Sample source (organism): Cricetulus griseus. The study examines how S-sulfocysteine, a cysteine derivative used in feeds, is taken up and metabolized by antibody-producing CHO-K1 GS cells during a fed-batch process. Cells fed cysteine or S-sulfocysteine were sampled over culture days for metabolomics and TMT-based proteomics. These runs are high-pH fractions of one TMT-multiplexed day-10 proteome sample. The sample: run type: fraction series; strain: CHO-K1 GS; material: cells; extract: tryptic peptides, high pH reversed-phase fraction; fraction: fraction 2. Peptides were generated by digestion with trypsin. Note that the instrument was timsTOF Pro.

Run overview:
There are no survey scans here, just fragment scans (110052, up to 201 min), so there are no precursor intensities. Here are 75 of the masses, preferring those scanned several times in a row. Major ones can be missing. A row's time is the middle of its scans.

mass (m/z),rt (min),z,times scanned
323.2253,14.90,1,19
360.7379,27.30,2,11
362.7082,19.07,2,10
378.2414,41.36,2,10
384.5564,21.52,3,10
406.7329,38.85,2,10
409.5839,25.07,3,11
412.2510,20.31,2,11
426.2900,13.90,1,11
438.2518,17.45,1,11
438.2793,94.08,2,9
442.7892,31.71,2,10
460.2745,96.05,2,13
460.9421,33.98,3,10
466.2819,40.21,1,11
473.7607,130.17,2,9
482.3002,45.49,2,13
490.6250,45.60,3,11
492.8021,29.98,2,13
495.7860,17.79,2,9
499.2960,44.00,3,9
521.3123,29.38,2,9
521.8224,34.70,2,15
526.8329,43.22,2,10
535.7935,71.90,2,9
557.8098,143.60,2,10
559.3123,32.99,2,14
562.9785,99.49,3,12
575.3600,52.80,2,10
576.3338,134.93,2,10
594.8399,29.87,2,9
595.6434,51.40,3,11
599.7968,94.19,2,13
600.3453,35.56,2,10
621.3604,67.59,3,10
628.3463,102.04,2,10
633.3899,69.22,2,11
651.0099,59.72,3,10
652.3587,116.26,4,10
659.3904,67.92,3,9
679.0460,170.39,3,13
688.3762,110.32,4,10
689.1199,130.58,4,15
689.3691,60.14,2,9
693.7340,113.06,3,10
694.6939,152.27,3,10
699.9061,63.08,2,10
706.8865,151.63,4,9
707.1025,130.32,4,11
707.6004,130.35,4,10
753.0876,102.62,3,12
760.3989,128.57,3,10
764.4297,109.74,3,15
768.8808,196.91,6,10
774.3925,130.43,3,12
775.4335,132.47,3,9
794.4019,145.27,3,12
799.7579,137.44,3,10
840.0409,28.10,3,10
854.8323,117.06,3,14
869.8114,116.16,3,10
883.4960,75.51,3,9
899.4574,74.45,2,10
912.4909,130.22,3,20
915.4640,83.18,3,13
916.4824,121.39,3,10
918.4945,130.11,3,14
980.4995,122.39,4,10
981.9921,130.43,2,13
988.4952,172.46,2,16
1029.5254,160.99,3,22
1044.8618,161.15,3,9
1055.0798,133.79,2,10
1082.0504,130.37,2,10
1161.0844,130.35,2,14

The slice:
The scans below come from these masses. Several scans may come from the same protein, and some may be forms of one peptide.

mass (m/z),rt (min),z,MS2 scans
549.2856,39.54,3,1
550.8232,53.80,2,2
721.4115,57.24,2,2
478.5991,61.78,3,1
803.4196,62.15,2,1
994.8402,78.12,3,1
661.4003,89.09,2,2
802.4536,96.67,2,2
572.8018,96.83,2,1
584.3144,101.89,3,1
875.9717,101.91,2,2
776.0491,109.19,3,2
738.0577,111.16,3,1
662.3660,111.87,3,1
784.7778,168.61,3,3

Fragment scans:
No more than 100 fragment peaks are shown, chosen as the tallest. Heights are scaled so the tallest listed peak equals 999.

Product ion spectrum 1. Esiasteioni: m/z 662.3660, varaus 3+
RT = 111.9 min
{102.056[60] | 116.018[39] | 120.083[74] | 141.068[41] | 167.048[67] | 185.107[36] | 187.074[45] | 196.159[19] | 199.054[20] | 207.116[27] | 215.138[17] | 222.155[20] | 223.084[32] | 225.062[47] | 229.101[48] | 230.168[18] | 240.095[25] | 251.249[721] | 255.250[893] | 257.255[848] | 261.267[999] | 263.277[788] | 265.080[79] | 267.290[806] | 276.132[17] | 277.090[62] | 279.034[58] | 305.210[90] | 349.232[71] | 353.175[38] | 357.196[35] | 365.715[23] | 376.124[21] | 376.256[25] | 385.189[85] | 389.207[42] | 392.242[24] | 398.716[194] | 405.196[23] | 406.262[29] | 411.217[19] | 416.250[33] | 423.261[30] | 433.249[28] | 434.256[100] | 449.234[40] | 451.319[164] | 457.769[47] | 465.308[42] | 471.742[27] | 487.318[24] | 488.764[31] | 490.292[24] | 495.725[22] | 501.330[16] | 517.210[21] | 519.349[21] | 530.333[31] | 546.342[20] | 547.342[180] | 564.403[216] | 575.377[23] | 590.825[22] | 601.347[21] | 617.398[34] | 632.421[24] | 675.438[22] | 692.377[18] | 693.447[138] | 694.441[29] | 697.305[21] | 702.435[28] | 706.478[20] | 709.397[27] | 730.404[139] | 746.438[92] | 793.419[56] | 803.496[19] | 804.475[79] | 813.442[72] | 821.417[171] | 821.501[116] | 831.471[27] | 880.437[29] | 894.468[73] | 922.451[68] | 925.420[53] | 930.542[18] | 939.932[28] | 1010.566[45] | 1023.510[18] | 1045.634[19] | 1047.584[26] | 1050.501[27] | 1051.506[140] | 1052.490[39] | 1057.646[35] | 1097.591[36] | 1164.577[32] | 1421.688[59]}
Putative IDs:
* (+304.21)-ELNC(+57.02)TELQELK(+304.21) [0.99]
Source protein: TBC1 domain family member 24 (H671_7g18414, A0A061I076)
Fragment matches:
* 102.056 = Imm-E
* 406.262 = a1
* 434.256 = b1
* 451.319 = y1
* 519.349 = a2
* 547.342 = b2
* 564.403 = y2
* 675.438 = y3-H2O
* 693.447 = y3
* 793.419 = a4
* 803.496 = y4-H2O
* 804.475 = y4-NH3
* 821.417 = b4
* 821.501 = y4
* 894.468 = a5
* 922.451 = b5
* 1023.510 = a6
* 1045.634 = y6-H2O
* 1051.506 = b6
* 1164.577 = b7
* 1421.688 = b9

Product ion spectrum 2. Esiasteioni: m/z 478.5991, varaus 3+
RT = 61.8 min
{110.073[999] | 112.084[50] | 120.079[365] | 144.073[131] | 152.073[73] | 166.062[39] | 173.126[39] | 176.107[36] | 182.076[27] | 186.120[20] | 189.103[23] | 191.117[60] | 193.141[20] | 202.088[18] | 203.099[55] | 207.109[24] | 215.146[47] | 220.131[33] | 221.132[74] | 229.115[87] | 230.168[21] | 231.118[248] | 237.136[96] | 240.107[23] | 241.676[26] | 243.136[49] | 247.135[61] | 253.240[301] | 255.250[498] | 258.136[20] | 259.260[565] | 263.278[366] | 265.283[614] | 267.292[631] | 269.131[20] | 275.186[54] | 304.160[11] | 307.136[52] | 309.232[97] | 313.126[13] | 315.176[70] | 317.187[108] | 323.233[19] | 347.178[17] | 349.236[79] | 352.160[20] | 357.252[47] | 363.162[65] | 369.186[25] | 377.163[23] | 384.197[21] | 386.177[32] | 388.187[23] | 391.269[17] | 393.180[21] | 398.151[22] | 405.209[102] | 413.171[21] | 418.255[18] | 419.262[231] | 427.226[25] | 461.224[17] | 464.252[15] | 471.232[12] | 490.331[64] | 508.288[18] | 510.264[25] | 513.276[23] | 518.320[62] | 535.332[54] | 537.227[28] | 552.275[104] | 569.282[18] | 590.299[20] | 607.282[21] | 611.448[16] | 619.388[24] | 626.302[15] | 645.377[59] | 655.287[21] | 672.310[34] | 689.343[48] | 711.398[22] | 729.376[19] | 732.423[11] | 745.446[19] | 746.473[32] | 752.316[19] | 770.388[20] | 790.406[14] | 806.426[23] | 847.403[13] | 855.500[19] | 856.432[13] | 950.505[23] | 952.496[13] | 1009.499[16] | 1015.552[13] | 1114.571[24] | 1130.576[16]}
Putative IDs:
* (+304.21)-NVQVHFTER [0.30]
* something else [0.70]
Source protein: Calcyclin-binding protein (Cacybp, A0A8C2MRA1), if the peptide is right
Fragment matches:
* 110.073 = Imm-H
* 120.079 = Imm-F
* 144.073 = y2-NH3++
* 304.160 = y2
* 388.187 = y3-NH3
* 391.269 = a1
* 405.209 = y3
* 419.262 = b1
* 490.331 = a2
* 518.320 = b2
* 552.275 = y4
* 672.310 = y5-NH3
* 689.343 = y5
* 745.446 = b4
* 770.388 = y6-H2O
* 1015.552 = y8

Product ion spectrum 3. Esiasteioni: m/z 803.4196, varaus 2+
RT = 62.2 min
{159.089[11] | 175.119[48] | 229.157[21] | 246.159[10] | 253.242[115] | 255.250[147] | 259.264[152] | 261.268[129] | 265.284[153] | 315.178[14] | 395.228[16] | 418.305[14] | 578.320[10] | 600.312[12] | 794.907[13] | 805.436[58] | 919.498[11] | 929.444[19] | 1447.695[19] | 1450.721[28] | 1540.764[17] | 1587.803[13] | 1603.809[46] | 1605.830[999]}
Putative IDs:
* (+304.21)-LC(+57.02)VQNSPQEAR [0.90]
Source protein: Cleavage stimulation factor subunit 2 (H671_xg19947, A0A061HV68)
Fragment matches:
* 175.119 = y1
* 246.159 = y2
* 418.305 = b1
* 578.320 = b2
* 600.312 = y5
* 794.907 = prec-NH3++
* 919.498 = b5
* 929.444 = y8
* 1605.830 = prec

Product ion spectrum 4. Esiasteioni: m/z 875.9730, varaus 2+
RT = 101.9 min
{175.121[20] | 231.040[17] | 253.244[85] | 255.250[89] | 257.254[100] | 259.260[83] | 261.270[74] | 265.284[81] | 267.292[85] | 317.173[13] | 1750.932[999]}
Putative IDs:
* (+304.21)-GGTLMTVTGEVEPR [0.60]
* something else [0.40]
Source protein: Cleavage stimulation factor subunit 2 (H671_xg19947, A0A061HV68), if the peptide is right
Fragment matches:
* 175.121 = y1
* 1750.932 = prec

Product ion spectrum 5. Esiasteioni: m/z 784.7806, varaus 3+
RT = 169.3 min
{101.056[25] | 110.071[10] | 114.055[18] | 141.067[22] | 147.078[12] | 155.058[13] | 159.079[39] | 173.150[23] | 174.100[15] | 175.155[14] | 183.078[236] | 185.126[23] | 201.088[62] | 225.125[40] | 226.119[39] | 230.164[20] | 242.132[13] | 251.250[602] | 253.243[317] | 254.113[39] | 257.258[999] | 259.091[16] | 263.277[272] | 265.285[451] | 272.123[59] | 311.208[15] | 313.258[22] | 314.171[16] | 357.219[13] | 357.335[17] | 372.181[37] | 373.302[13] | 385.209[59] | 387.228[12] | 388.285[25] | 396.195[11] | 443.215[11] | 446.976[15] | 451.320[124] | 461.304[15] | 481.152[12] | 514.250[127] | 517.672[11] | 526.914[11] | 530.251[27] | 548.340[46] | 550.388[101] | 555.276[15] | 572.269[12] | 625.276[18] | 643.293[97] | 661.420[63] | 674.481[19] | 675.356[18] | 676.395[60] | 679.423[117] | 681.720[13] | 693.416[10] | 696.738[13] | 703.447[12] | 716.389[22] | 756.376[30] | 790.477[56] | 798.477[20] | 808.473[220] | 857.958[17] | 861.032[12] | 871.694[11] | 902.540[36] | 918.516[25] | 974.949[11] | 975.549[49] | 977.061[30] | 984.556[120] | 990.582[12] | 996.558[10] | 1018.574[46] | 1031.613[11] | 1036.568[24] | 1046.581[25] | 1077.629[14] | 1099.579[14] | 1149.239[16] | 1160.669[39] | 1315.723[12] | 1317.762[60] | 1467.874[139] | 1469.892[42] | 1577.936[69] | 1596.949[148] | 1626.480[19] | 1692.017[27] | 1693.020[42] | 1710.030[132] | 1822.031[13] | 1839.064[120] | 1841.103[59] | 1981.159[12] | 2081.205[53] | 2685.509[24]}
Putative IDs:
* (+42.01)-ASALEELQK(+304.21)DLEEVK(+304.21) [0.99]
Source protein: Calcyclin-binding protein (Cacybp, A0A8C2MRA1)
Fragment matches:
* 114.055 = b1
* 183.078 = b2-H2O
* 201.088 = b2
* 254.113 = b3-H2O
* 272.123 = b3
* 314.171 = internal ALE
* 385.209 = b4
* 443.215 = internal ALEE
* 451.320 = y1
* 514.250 = b5
* 550.388 = y2
* 625.276 = b6-H2O
* 643.293 = b6
* 661.420 = y3-H2O
* 676.395 = internal QK(+304.21)D
* 679.423 = y3
* 716.389 = b10++
* 756.376 = b7
* 790.477 = y4-H2O
* 808.473 = y4
* 975.549 = y11-H2O++
* 984.556 = y11++
* 1018.574 = y6-H2O
* 1036.568 = y6
* 1596.949 = y8
* 1692.017 = y9-H2O
* 1693.020 = y9-NH3
* 1710.030 = y9
* 1822.031 = y10-NH3
* 1839.064 = y10
* 2081.205 = y12

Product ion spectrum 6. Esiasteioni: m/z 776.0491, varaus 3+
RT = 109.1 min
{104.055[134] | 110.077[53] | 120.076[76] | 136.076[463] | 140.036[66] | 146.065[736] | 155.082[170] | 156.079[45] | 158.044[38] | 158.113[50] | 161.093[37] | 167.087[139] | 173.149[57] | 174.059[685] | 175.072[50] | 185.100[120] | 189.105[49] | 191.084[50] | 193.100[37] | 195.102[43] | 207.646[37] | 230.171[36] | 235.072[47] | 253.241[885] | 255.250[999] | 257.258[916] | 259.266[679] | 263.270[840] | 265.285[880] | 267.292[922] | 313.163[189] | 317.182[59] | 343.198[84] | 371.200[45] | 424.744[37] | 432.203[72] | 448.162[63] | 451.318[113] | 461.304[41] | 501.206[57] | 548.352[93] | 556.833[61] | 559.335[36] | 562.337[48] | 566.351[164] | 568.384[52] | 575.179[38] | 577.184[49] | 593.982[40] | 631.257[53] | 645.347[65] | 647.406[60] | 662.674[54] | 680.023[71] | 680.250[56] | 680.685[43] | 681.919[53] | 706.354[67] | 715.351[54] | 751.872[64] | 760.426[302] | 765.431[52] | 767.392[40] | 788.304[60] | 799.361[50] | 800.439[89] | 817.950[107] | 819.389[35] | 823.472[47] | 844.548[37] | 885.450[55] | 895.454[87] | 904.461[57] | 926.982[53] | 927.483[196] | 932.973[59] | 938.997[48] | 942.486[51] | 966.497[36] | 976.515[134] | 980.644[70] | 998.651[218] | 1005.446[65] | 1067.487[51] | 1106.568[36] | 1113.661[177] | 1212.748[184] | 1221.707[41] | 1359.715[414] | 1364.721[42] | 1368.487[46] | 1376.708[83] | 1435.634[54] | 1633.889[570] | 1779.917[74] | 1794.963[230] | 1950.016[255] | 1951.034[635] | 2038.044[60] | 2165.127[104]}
Putative IDs:
* (+42.01)-MDSPGYNC(+57.02)FVDK(+304.21)DK(+304.21) [0.99]
Source protein: TBC1 domain family member 24 (H671_7g18414, A0A061I076)
Fragment matches:
* 104.055 = Imm-M
* 136.076 = Imm-Y
* 146.065 = a1
* 174.059 = b1
* 451.318 = y1
* 566.351 = y2
* 647.406 = internal VDK(+304.21)
* 680.023 = y12+++
* 760.426 = y7++
* 927.483 = y10++
* 980.644 = y3-H2O
* 998.651 = y3
* 1113.661 = y4
* 1212.748 = y5
* 1633.889 = y8
* 1779.917 = y9-NH3
* 1951.034 = y11
* 2038.044 = y12

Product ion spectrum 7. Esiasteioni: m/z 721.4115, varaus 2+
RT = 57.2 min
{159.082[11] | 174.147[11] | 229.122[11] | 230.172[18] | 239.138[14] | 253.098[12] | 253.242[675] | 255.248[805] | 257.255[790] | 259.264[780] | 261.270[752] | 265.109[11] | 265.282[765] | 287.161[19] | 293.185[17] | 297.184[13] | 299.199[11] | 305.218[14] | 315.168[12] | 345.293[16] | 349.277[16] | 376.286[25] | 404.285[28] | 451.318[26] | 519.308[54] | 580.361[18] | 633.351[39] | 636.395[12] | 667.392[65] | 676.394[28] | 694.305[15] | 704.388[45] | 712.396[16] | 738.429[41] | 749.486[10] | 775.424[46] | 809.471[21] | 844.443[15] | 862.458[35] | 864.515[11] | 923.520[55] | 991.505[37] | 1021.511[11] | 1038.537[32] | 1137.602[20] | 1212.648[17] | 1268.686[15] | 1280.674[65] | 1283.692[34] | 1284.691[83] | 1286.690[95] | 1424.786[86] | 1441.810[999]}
Putative IDs:
* (+304.21)-VDNAASEK(+304.21) [0.90]
Source protein: Cleavage stimulation factor subunit 2 (H671_xg19947, A0A061HV68)
Fragment matches:
* 376.286 = a1
* 404.285 = b1
* 451.318 = y1
* 519.308 = b2
* 580.361 = y2
* 633.351 = b3
* 667.392 = y3
* 676.394 = a4
* 704.388 = b4
* 738.429 = y4
* 775.424 = b5
* 809.471 = y5
* 844.443 = b6-H2O
* 862.458 = b6
* 991.505 = b7
* 1021.511 = y7-NH3
* 1038.537 = y7
* 1441.810 = prec

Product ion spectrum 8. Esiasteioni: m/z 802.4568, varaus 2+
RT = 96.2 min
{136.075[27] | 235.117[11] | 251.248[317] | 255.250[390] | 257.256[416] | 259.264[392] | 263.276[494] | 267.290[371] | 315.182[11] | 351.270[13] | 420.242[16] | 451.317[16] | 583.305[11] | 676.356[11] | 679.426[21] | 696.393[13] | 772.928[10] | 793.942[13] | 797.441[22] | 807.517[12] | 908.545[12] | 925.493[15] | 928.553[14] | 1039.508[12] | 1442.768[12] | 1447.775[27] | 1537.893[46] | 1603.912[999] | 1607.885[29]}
Putative IDs:
* (+304.21)-DYLTQVEK(+304.21) [0.80]
* something else [0.20]
Source protein: Calcyclin-binding protein (Cacybp, A0A8C2MRA1), if the peptide is right
Fragment matches:
* 136.075 = Imm-Y
* 420.242 = b1
* 451.317 = y1
* 583.305 = b2
* 679.426 = y3
* 696.393 = b3
* 793.942 = prec-NH3++
* 797.441 = b4
* 908.545 = y5
* 925.493 = b5
* 1603.912 = prec

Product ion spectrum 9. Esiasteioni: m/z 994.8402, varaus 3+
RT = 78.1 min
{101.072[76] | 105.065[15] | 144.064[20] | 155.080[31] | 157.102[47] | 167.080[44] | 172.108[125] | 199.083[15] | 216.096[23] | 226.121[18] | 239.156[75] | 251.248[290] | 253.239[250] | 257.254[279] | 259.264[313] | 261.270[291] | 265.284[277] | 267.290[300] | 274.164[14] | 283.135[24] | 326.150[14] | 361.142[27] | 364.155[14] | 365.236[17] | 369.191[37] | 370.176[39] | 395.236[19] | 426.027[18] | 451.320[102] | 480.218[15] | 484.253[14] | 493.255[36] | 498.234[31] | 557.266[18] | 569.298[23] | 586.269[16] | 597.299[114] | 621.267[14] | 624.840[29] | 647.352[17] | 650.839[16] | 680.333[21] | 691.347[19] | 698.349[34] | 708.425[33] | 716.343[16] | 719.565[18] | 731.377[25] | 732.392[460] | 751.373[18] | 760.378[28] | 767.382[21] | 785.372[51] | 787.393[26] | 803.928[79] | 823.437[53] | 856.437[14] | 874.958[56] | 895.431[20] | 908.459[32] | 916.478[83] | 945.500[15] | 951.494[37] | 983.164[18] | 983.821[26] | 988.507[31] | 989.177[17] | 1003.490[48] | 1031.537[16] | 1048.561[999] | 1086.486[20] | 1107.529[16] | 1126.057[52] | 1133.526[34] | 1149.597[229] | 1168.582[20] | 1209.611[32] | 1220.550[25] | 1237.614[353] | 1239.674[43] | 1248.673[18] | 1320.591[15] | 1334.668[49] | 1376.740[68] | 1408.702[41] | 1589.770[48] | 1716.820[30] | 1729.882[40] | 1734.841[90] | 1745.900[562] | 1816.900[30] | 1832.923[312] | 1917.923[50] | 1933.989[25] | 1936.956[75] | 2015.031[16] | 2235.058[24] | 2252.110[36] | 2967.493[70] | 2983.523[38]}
Putative IDs:
* (+304.21)-QGGGQPSSFSPGQSQVTPQDQEK(+304.21) [0.99]
Source protein: a variant or close relative of Cleavage stimulation factor subunit 2 (H671_xg19947, A0A061HV68)
Fragment matches:
* 101.072 = Imm-Q
* 155.080 = internal PG
* 216.096 = internal QS
* 451.320 = y1
* 597.299 = internal PGQSQV
* 624.840 = y8++
* 708.425 = y3
* 732.392 = b5
* 823.437 = y4
* 908.459 = y14-NH3++
* 916.478 = b7
* 951.494 = y5
* 989.177 = prec-NH3+++
* 1031.537 = y6-NH3
* 1048.561 = y6
* 1126.057 = y18++
* 1149.597 = y7
* 1209.611 = y20-H2O++
* 1237.614 = b10
* 1248.673 = y8
* 1334.668 = b11
* 1376.740 = y9
* 1589.770 = b14-NH3
* 1716.820 = b15-H2O
* 1734.841 = b15
* 1745.900 = y13
* 1816.900 = b16-NH3
* 1832.923 = y14
* 1917.923 = b17-NH3

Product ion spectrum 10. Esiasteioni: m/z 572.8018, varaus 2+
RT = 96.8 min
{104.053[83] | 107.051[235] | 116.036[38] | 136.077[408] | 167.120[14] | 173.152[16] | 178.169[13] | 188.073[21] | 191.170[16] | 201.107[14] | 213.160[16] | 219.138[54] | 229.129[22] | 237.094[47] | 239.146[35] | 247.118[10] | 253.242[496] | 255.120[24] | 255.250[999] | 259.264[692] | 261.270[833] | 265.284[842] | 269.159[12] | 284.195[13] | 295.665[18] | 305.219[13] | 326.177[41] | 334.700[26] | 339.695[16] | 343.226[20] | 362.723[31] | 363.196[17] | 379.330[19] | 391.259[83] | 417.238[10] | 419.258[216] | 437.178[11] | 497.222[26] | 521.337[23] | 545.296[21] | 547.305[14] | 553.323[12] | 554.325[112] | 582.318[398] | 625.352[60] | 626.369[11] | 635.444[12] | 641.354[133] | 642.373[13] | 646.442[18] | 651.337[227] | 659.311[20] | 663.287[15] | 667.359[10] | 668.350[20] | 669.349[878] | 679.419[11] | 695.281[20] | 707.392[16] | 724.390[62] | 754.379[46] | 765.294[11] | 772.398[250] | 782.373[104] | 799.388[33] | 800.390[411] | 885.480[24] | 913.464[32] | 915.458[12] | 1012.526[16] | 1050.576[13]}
Putative IDs:
* (+304.21)-NYSMIVN [0.90]
Source protein: Calcyclin-binding protein (Cacybp, A0A8C2MRA1)
Fragment matches:
* 104.053 = Imm-M
* 116.036 = y1-NH3
* 136.077 = Imm-Y
* 391.259 = a1
* 419.258 = b1
* 554.325 = a2
* 582.318 = b2
* 641.354 = a3
* 651.337 = b3-H2O
* 669.349 = b3
* 772.398 = a4
* 782.373 = b4-H2O
* 800.390 = b4
* 885.480 = a5
* 913.464 = b5
* 1012.526 = b6

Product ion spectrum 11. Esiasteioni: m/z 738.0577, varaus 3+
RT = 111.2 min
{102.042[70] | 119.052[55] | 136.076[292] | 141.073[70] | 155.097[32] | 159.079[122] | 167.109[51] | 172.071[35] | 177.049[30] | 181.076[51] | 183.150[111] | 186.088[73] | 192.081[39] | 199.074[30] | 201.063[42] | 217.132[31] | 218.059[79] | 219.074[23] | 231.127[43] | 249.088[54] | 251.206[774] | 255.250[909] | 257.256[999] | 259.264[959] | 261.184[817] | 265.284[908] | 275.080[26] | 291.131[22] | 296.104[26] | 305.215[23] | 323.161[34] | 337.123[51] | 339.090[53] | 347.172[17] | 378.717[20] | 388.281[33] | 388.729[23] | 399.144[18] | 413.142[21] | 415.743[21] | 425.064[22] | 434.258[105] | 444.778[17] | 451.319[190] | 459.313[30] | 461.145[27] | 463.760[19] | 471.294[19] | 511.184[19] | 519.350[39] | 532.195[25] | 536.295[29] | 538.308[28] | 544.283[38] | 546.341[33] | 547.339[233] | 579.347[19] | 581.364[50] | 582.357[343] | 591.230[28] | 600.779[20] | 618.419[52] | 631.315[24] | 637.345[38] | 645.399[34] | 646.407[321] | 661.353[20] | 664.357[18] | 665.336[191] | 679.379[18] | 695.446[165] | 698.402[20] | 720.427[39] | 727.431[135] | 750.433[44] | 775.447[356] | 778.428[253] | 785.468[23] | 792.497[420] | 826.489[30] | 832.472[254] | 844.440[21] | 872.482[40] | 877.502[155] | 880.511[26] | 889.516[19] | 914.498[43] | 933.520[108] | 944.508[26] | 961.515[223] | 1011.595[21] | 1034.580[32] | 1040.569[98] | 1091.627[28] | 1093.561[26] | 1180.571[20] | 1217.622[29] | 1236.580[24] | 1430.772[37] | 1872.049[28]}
Putative IDs:
* (+304.21)-ELVEGEC(+57.02)GGANPLMK(+304.21) [0.99]
Source protein: Peroxisomal targeting signal 1 receptor (PEX5, Q920N5)
Fragment matches:
* 186.088 = internal GGA
* 275.080 = internal C(+57.02)GG
* 305.215 = cleaved tag
* 434.258 = b1
* 451.319 = y1
* 519.350 = a2
* 547.339 = b2
* 582.357 = y2
* 618.419 = a3
* 646.407 = b3
* 695.446 = y3
* 775.447 = b4
* 792.497 = y4
* 832.472 = b5
* 889.516 = y5-NH3
* 933.520 = a6
* 961.515 = b6
* 1034.580 = y7
* 1091.627 = y8

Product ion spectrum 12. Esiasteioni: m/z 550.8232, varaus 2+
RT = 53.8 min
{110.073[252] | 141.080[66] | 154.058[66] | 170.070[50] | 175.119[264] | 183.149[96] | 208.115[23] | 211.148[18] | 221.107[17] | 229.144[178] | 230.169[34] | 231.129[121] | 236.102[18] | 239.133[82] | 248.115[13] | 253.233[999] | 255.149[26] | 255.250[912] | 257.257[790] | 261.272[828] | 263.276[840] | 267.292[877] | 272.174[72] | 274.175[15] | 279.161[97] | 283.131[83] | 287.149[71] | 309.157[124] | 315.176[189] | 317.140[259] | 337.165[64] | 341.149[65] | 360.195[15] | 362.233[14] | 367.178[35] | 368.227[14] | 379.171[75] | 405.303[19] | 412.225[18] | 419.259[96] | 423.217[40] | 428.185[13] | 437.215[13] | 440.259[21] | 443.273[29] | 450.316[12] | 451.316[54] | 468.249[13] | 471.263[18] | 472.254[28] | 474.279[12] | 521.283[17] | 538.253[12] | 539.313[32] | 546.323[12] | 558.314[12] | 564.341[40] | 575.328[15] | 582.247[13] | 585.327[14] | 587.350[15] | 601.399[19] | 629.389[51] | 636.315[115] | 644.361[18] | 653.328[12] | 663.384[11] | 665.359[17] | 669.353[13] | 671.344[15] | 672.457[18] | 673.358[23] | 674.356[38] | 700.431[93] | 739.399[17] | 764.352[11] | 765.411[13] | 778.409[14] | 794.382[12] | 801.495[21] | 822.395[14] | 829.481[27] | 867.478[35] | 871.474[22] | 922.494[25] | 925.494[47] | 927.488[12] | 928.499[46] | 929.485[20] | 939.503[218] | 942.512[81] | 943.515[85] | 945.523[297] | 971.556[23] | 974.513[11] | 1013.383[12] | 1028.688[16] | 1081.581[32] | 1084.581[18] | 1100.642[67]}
Putative IDs:
* (+304.21)-GGPLAEPR [0.85]
* something else [0.15]
Source protein: Cleavage stimulation factor subunit 2 (H671_xg19947, A0A061HV68)
Fragment matches:
* 175.119 = y1
* 255.149 = y2-NH3
* 272.174 = y2
* 362.233 = b1
* 419.259 = b2
* 472.254 = y4
* 585.327 = y5
* 601.399 = a4
* 629.389 = b4
* 665.359 = y6-NH3
* 700.431 = b5
* 739.399 = y7
* 829.481 = b6
* 1100.642 = prec

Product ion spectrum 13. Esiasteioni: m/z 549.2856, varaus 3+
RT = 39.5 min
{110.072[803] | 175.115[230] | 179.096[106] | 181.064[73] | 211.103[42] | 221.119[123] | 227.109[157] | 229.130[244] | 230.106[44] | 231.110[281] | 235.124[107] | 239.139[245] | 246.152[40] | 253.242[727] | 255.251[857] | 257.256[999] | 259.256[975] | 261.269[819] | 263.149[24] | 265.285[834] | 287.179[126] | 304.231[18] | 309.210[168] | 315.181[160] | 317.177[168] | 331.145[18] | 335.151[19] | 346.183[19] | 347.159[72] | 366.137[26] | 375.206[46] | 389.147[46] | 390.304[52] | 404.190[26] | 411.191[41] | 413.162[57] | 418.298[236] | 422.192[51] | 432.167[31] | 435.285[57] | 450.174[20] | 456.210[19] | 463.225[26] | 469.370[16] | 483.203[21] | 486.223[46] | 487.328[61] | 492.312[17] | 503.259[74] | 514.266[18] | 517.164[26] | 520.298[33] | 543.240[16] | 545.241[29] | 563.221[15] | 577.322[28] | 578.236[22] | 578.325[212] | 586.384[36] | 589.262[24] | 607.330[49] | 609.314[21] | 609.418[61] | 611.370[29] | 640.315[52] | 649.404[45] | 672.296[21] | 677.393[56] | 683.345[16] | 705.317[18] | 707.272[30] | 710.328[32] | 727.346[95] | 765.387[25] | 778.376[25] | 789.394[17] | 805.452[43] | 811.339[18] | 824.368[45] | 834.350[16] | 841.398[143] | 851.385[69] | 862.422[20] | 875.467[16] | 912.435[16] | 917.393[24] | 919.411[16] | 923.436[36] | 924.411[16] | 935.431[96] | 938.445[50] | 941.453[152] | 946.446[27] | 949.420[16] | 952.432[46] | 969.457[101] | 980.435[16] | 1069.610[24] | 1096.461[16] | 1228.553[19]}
Putative IDs:
* (+304.21)-LC(+57.02)VQNSHQEAR [0.99]
Source protein: a variant or close relative of Cleavage stimulation factor subunit 2 (H671_xg19947, A0A061HV68)
Fragment matches:
* 110.072 = Imm-H
* 179.096 = y3-H2O++
* 229.130 = y2-NH3
* 246.152 = y2
* 375.206 = y3
* 390.304 = a1
* 418.298 = b1
* 486.223 = y4-NH3
* 503.259 = y4
* 578.325 = b2
* 640.315 = y5
* 649.404 = a3
* 677.393 = b3
* 710.328 = y6-NH3
* 727.346 = y6
* 805.452 = b4
* 824.368 = y7-NH3
* 841.398 = y7
* 952.432 = y8-NH3
* 969.457 = y8
* 1228.553 = y10

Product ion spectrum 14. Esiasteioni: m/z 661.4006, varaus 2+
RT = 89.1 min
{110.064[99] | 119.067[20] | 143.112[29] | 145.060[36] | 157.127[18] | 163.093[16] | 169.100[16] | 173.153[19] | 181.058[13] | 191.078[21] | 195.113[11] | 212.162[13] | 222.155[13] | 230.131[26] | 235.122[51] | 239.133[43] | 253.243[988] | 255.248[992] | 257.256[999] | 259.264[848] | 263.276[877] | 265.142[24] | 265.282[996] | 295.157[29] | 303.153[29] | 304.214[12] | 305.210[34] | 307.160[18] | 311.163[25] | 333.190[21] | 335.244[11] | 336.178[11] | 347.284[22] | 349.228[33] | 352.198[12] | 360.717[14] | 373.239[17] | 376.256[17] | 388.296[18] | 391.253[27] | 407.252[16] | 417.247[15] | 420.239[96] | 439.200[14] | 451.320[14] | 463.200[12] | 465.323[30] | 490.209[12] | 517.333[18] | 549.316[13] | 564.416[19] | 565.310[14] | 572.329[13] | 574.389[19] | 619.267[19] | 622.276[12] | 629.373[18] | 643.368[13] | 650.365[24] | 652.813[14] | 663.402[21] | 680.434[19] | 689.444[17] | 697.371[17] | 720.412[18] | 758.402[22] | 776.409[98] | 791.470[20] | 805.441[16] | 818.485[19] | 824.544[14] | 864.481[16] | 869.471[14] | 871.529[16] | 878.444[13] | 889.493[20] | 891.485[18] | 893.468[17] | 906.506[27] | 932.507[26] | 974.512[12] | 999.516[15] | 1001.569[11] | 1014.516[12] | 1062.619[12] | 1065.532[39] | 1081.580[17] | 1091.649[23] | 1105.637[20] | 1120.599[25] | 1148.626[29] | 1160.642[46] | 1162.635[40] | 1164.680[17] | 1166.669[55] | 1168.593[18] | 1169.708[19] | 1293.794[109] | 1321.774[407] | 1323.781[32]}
Putative IDs: unidentified

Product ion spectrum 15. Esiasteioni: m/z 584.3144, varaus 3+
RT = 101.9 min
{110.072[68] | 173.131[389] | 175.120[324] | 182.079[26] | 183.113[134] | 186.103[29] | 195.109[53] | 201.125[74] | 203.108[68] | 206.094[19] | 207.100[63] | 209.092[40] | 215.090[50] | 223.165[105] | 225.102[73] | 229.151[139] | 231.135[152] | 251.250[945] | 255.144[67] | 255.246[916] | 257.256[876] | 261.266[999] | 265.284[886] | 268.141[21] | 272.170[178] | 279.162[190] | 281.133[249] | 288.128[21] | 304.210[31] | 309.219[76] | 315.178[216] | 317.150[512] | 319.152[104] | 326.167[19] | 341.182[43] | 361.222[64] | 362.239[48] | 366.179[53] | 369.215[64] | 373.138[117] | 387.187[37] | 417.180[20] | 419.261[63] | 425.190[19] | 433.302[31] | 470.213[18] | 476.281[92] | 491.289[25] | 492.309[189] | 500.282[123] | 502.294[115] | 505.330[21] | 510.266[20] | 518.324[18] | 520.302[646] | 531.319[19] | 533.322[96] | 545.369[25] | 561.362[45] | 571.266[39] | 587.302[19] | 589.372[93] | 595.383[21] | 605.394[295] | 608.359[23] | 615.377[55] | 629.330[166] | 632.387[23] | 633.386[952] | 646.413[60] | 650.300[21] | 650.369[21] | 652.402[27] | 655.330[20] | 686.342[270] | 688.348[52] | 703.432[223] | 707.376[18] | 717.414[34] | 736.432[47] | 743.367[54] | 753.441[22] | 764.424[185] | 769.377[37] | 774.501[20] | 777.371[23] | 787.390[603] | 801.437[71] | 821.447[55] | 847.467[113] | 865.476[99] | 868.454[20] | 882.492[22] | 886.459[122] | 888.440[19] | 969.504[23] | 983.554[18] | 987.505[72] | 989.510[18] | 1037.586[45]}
Putative IDs:
* (+304.21)-GGTLMTVTGEVEPR [0.99]
Source protein: Cleavage stimulation factor subunit 2 (H671_xg19947, A0A061HV68)
Fragment matches:
* 175.120 = y1
* 255.144 = y2-NH3
* 272.170 = y2
* 326.167 = internal VEP
* 362.239 = b1
* 387.187 = internal VTGE
* 419.261 = b2
* 492.309 = a3
* 500.282 = y4
* 502.294 = b3-H2O
* 520.302 = b3
* 605.394 = a4
* 615.377 = b4-H2O
* 629.330 = y5
* 633.386 = b4
* 686.342 = y6
* 736.432 = a5
* 764.424 = b5
* 769.377 = y7-H2O
* 787.390 = y7
* 847.467 = b6-H2O
* 865.476 = b6
* 868.454 = y8-H2O
* 886.459 = y8
* 969.504 = y9-H2O
* 987.505 = y9

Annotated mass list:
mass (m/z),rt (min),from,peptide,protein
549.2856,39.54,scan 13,(+304.21)-LC(+57.02)VQNSHQEAR,a variant or close relative of Cleavage stimulation factor subunit 2 (A0A061HV68)
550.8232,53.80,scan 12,(+304.21)-GGPLAEPR,Cleavage stimulation factor subunit 2 (A0A061HV68)
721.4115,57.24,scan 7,(+304.21)-VDNAASEK(+304.21),Cleavage stimulation factor subunit 2 (A0A061HV68)
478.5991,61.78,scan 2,(+304.21)-NVQVHFTER (only a guess),"Cacybp, if the peptide is right"
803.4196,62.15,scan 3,(+304.21)-LC(+57.02)VQNSPQEAR,Cleavage stimulation factor subunit 2 (A0A061HV68)
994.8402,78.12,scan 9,(+304.21)-QGGGQPSSFSPGQSQVTPQDQEK(+304.21),a variant or close relative of Cleavage stimulation factor subunit 2 (A0A061HV68)
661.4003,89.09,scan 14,unlabelled,-
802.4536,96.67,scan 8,(+304.21)-DYLTQVEK(+304.21) (uncertain),"Cacybp, if the peptide is right"
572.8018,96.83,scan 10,(+304.21)-NYSMIVN,Cacybp
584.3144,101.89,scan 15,(+304.21)-GGTLMTVTGEVEPR,Cleavage stimulation factor subunit 2 (A0A061HV68)
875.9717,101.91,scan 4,(+304.21)-GGTLMTVTGEVEPR (uncertain),"Cleavage stimulation factor subunit 2 (A0A061HV68), if the peptide is right"
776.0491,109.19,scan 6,(+42.01)-MDSPGYNC(+57.02)FVDK(+304.21)DK(+304.21),TBC1 domain family member 24 (A0A061I076)
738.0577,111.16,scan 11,(+304.21)-ELVEGEC(+57.02)GGANPLMK(+304.21),PEX5
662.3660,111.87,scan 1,(+304.21)-ELNC(+57.02)TELQELK(+304.21),TBC1 domain family member 24 (A0A061I076)
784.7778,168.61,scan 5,(+42.01)-ASALEELQK(+304.21)DLEEVK(+304.21),Cacybp

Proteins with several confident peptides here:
- Scans 1 and 6: 2 peptides of TBC1 domain family member 24 (H671_7g18414, A0A061I076). These scans cover residues 729-742 and 754-764 of its 1284 residues.
- Scans 3, 7, 9, 12, 13 and 15: 6 peptides of Cleavage stimulation factor subunit 2 (H671_xg19947, A0A061HV68) or of its close relatives. Scan 4 may belong here too.
- Scans 5 and 10: 2 peptides of Calcyclin-binding protein (Cacybp, A0A8C2MRA1). These scans cover residues 2-16 and 125-131 of its 229 residues. Scans 2 and 8 may belong here too.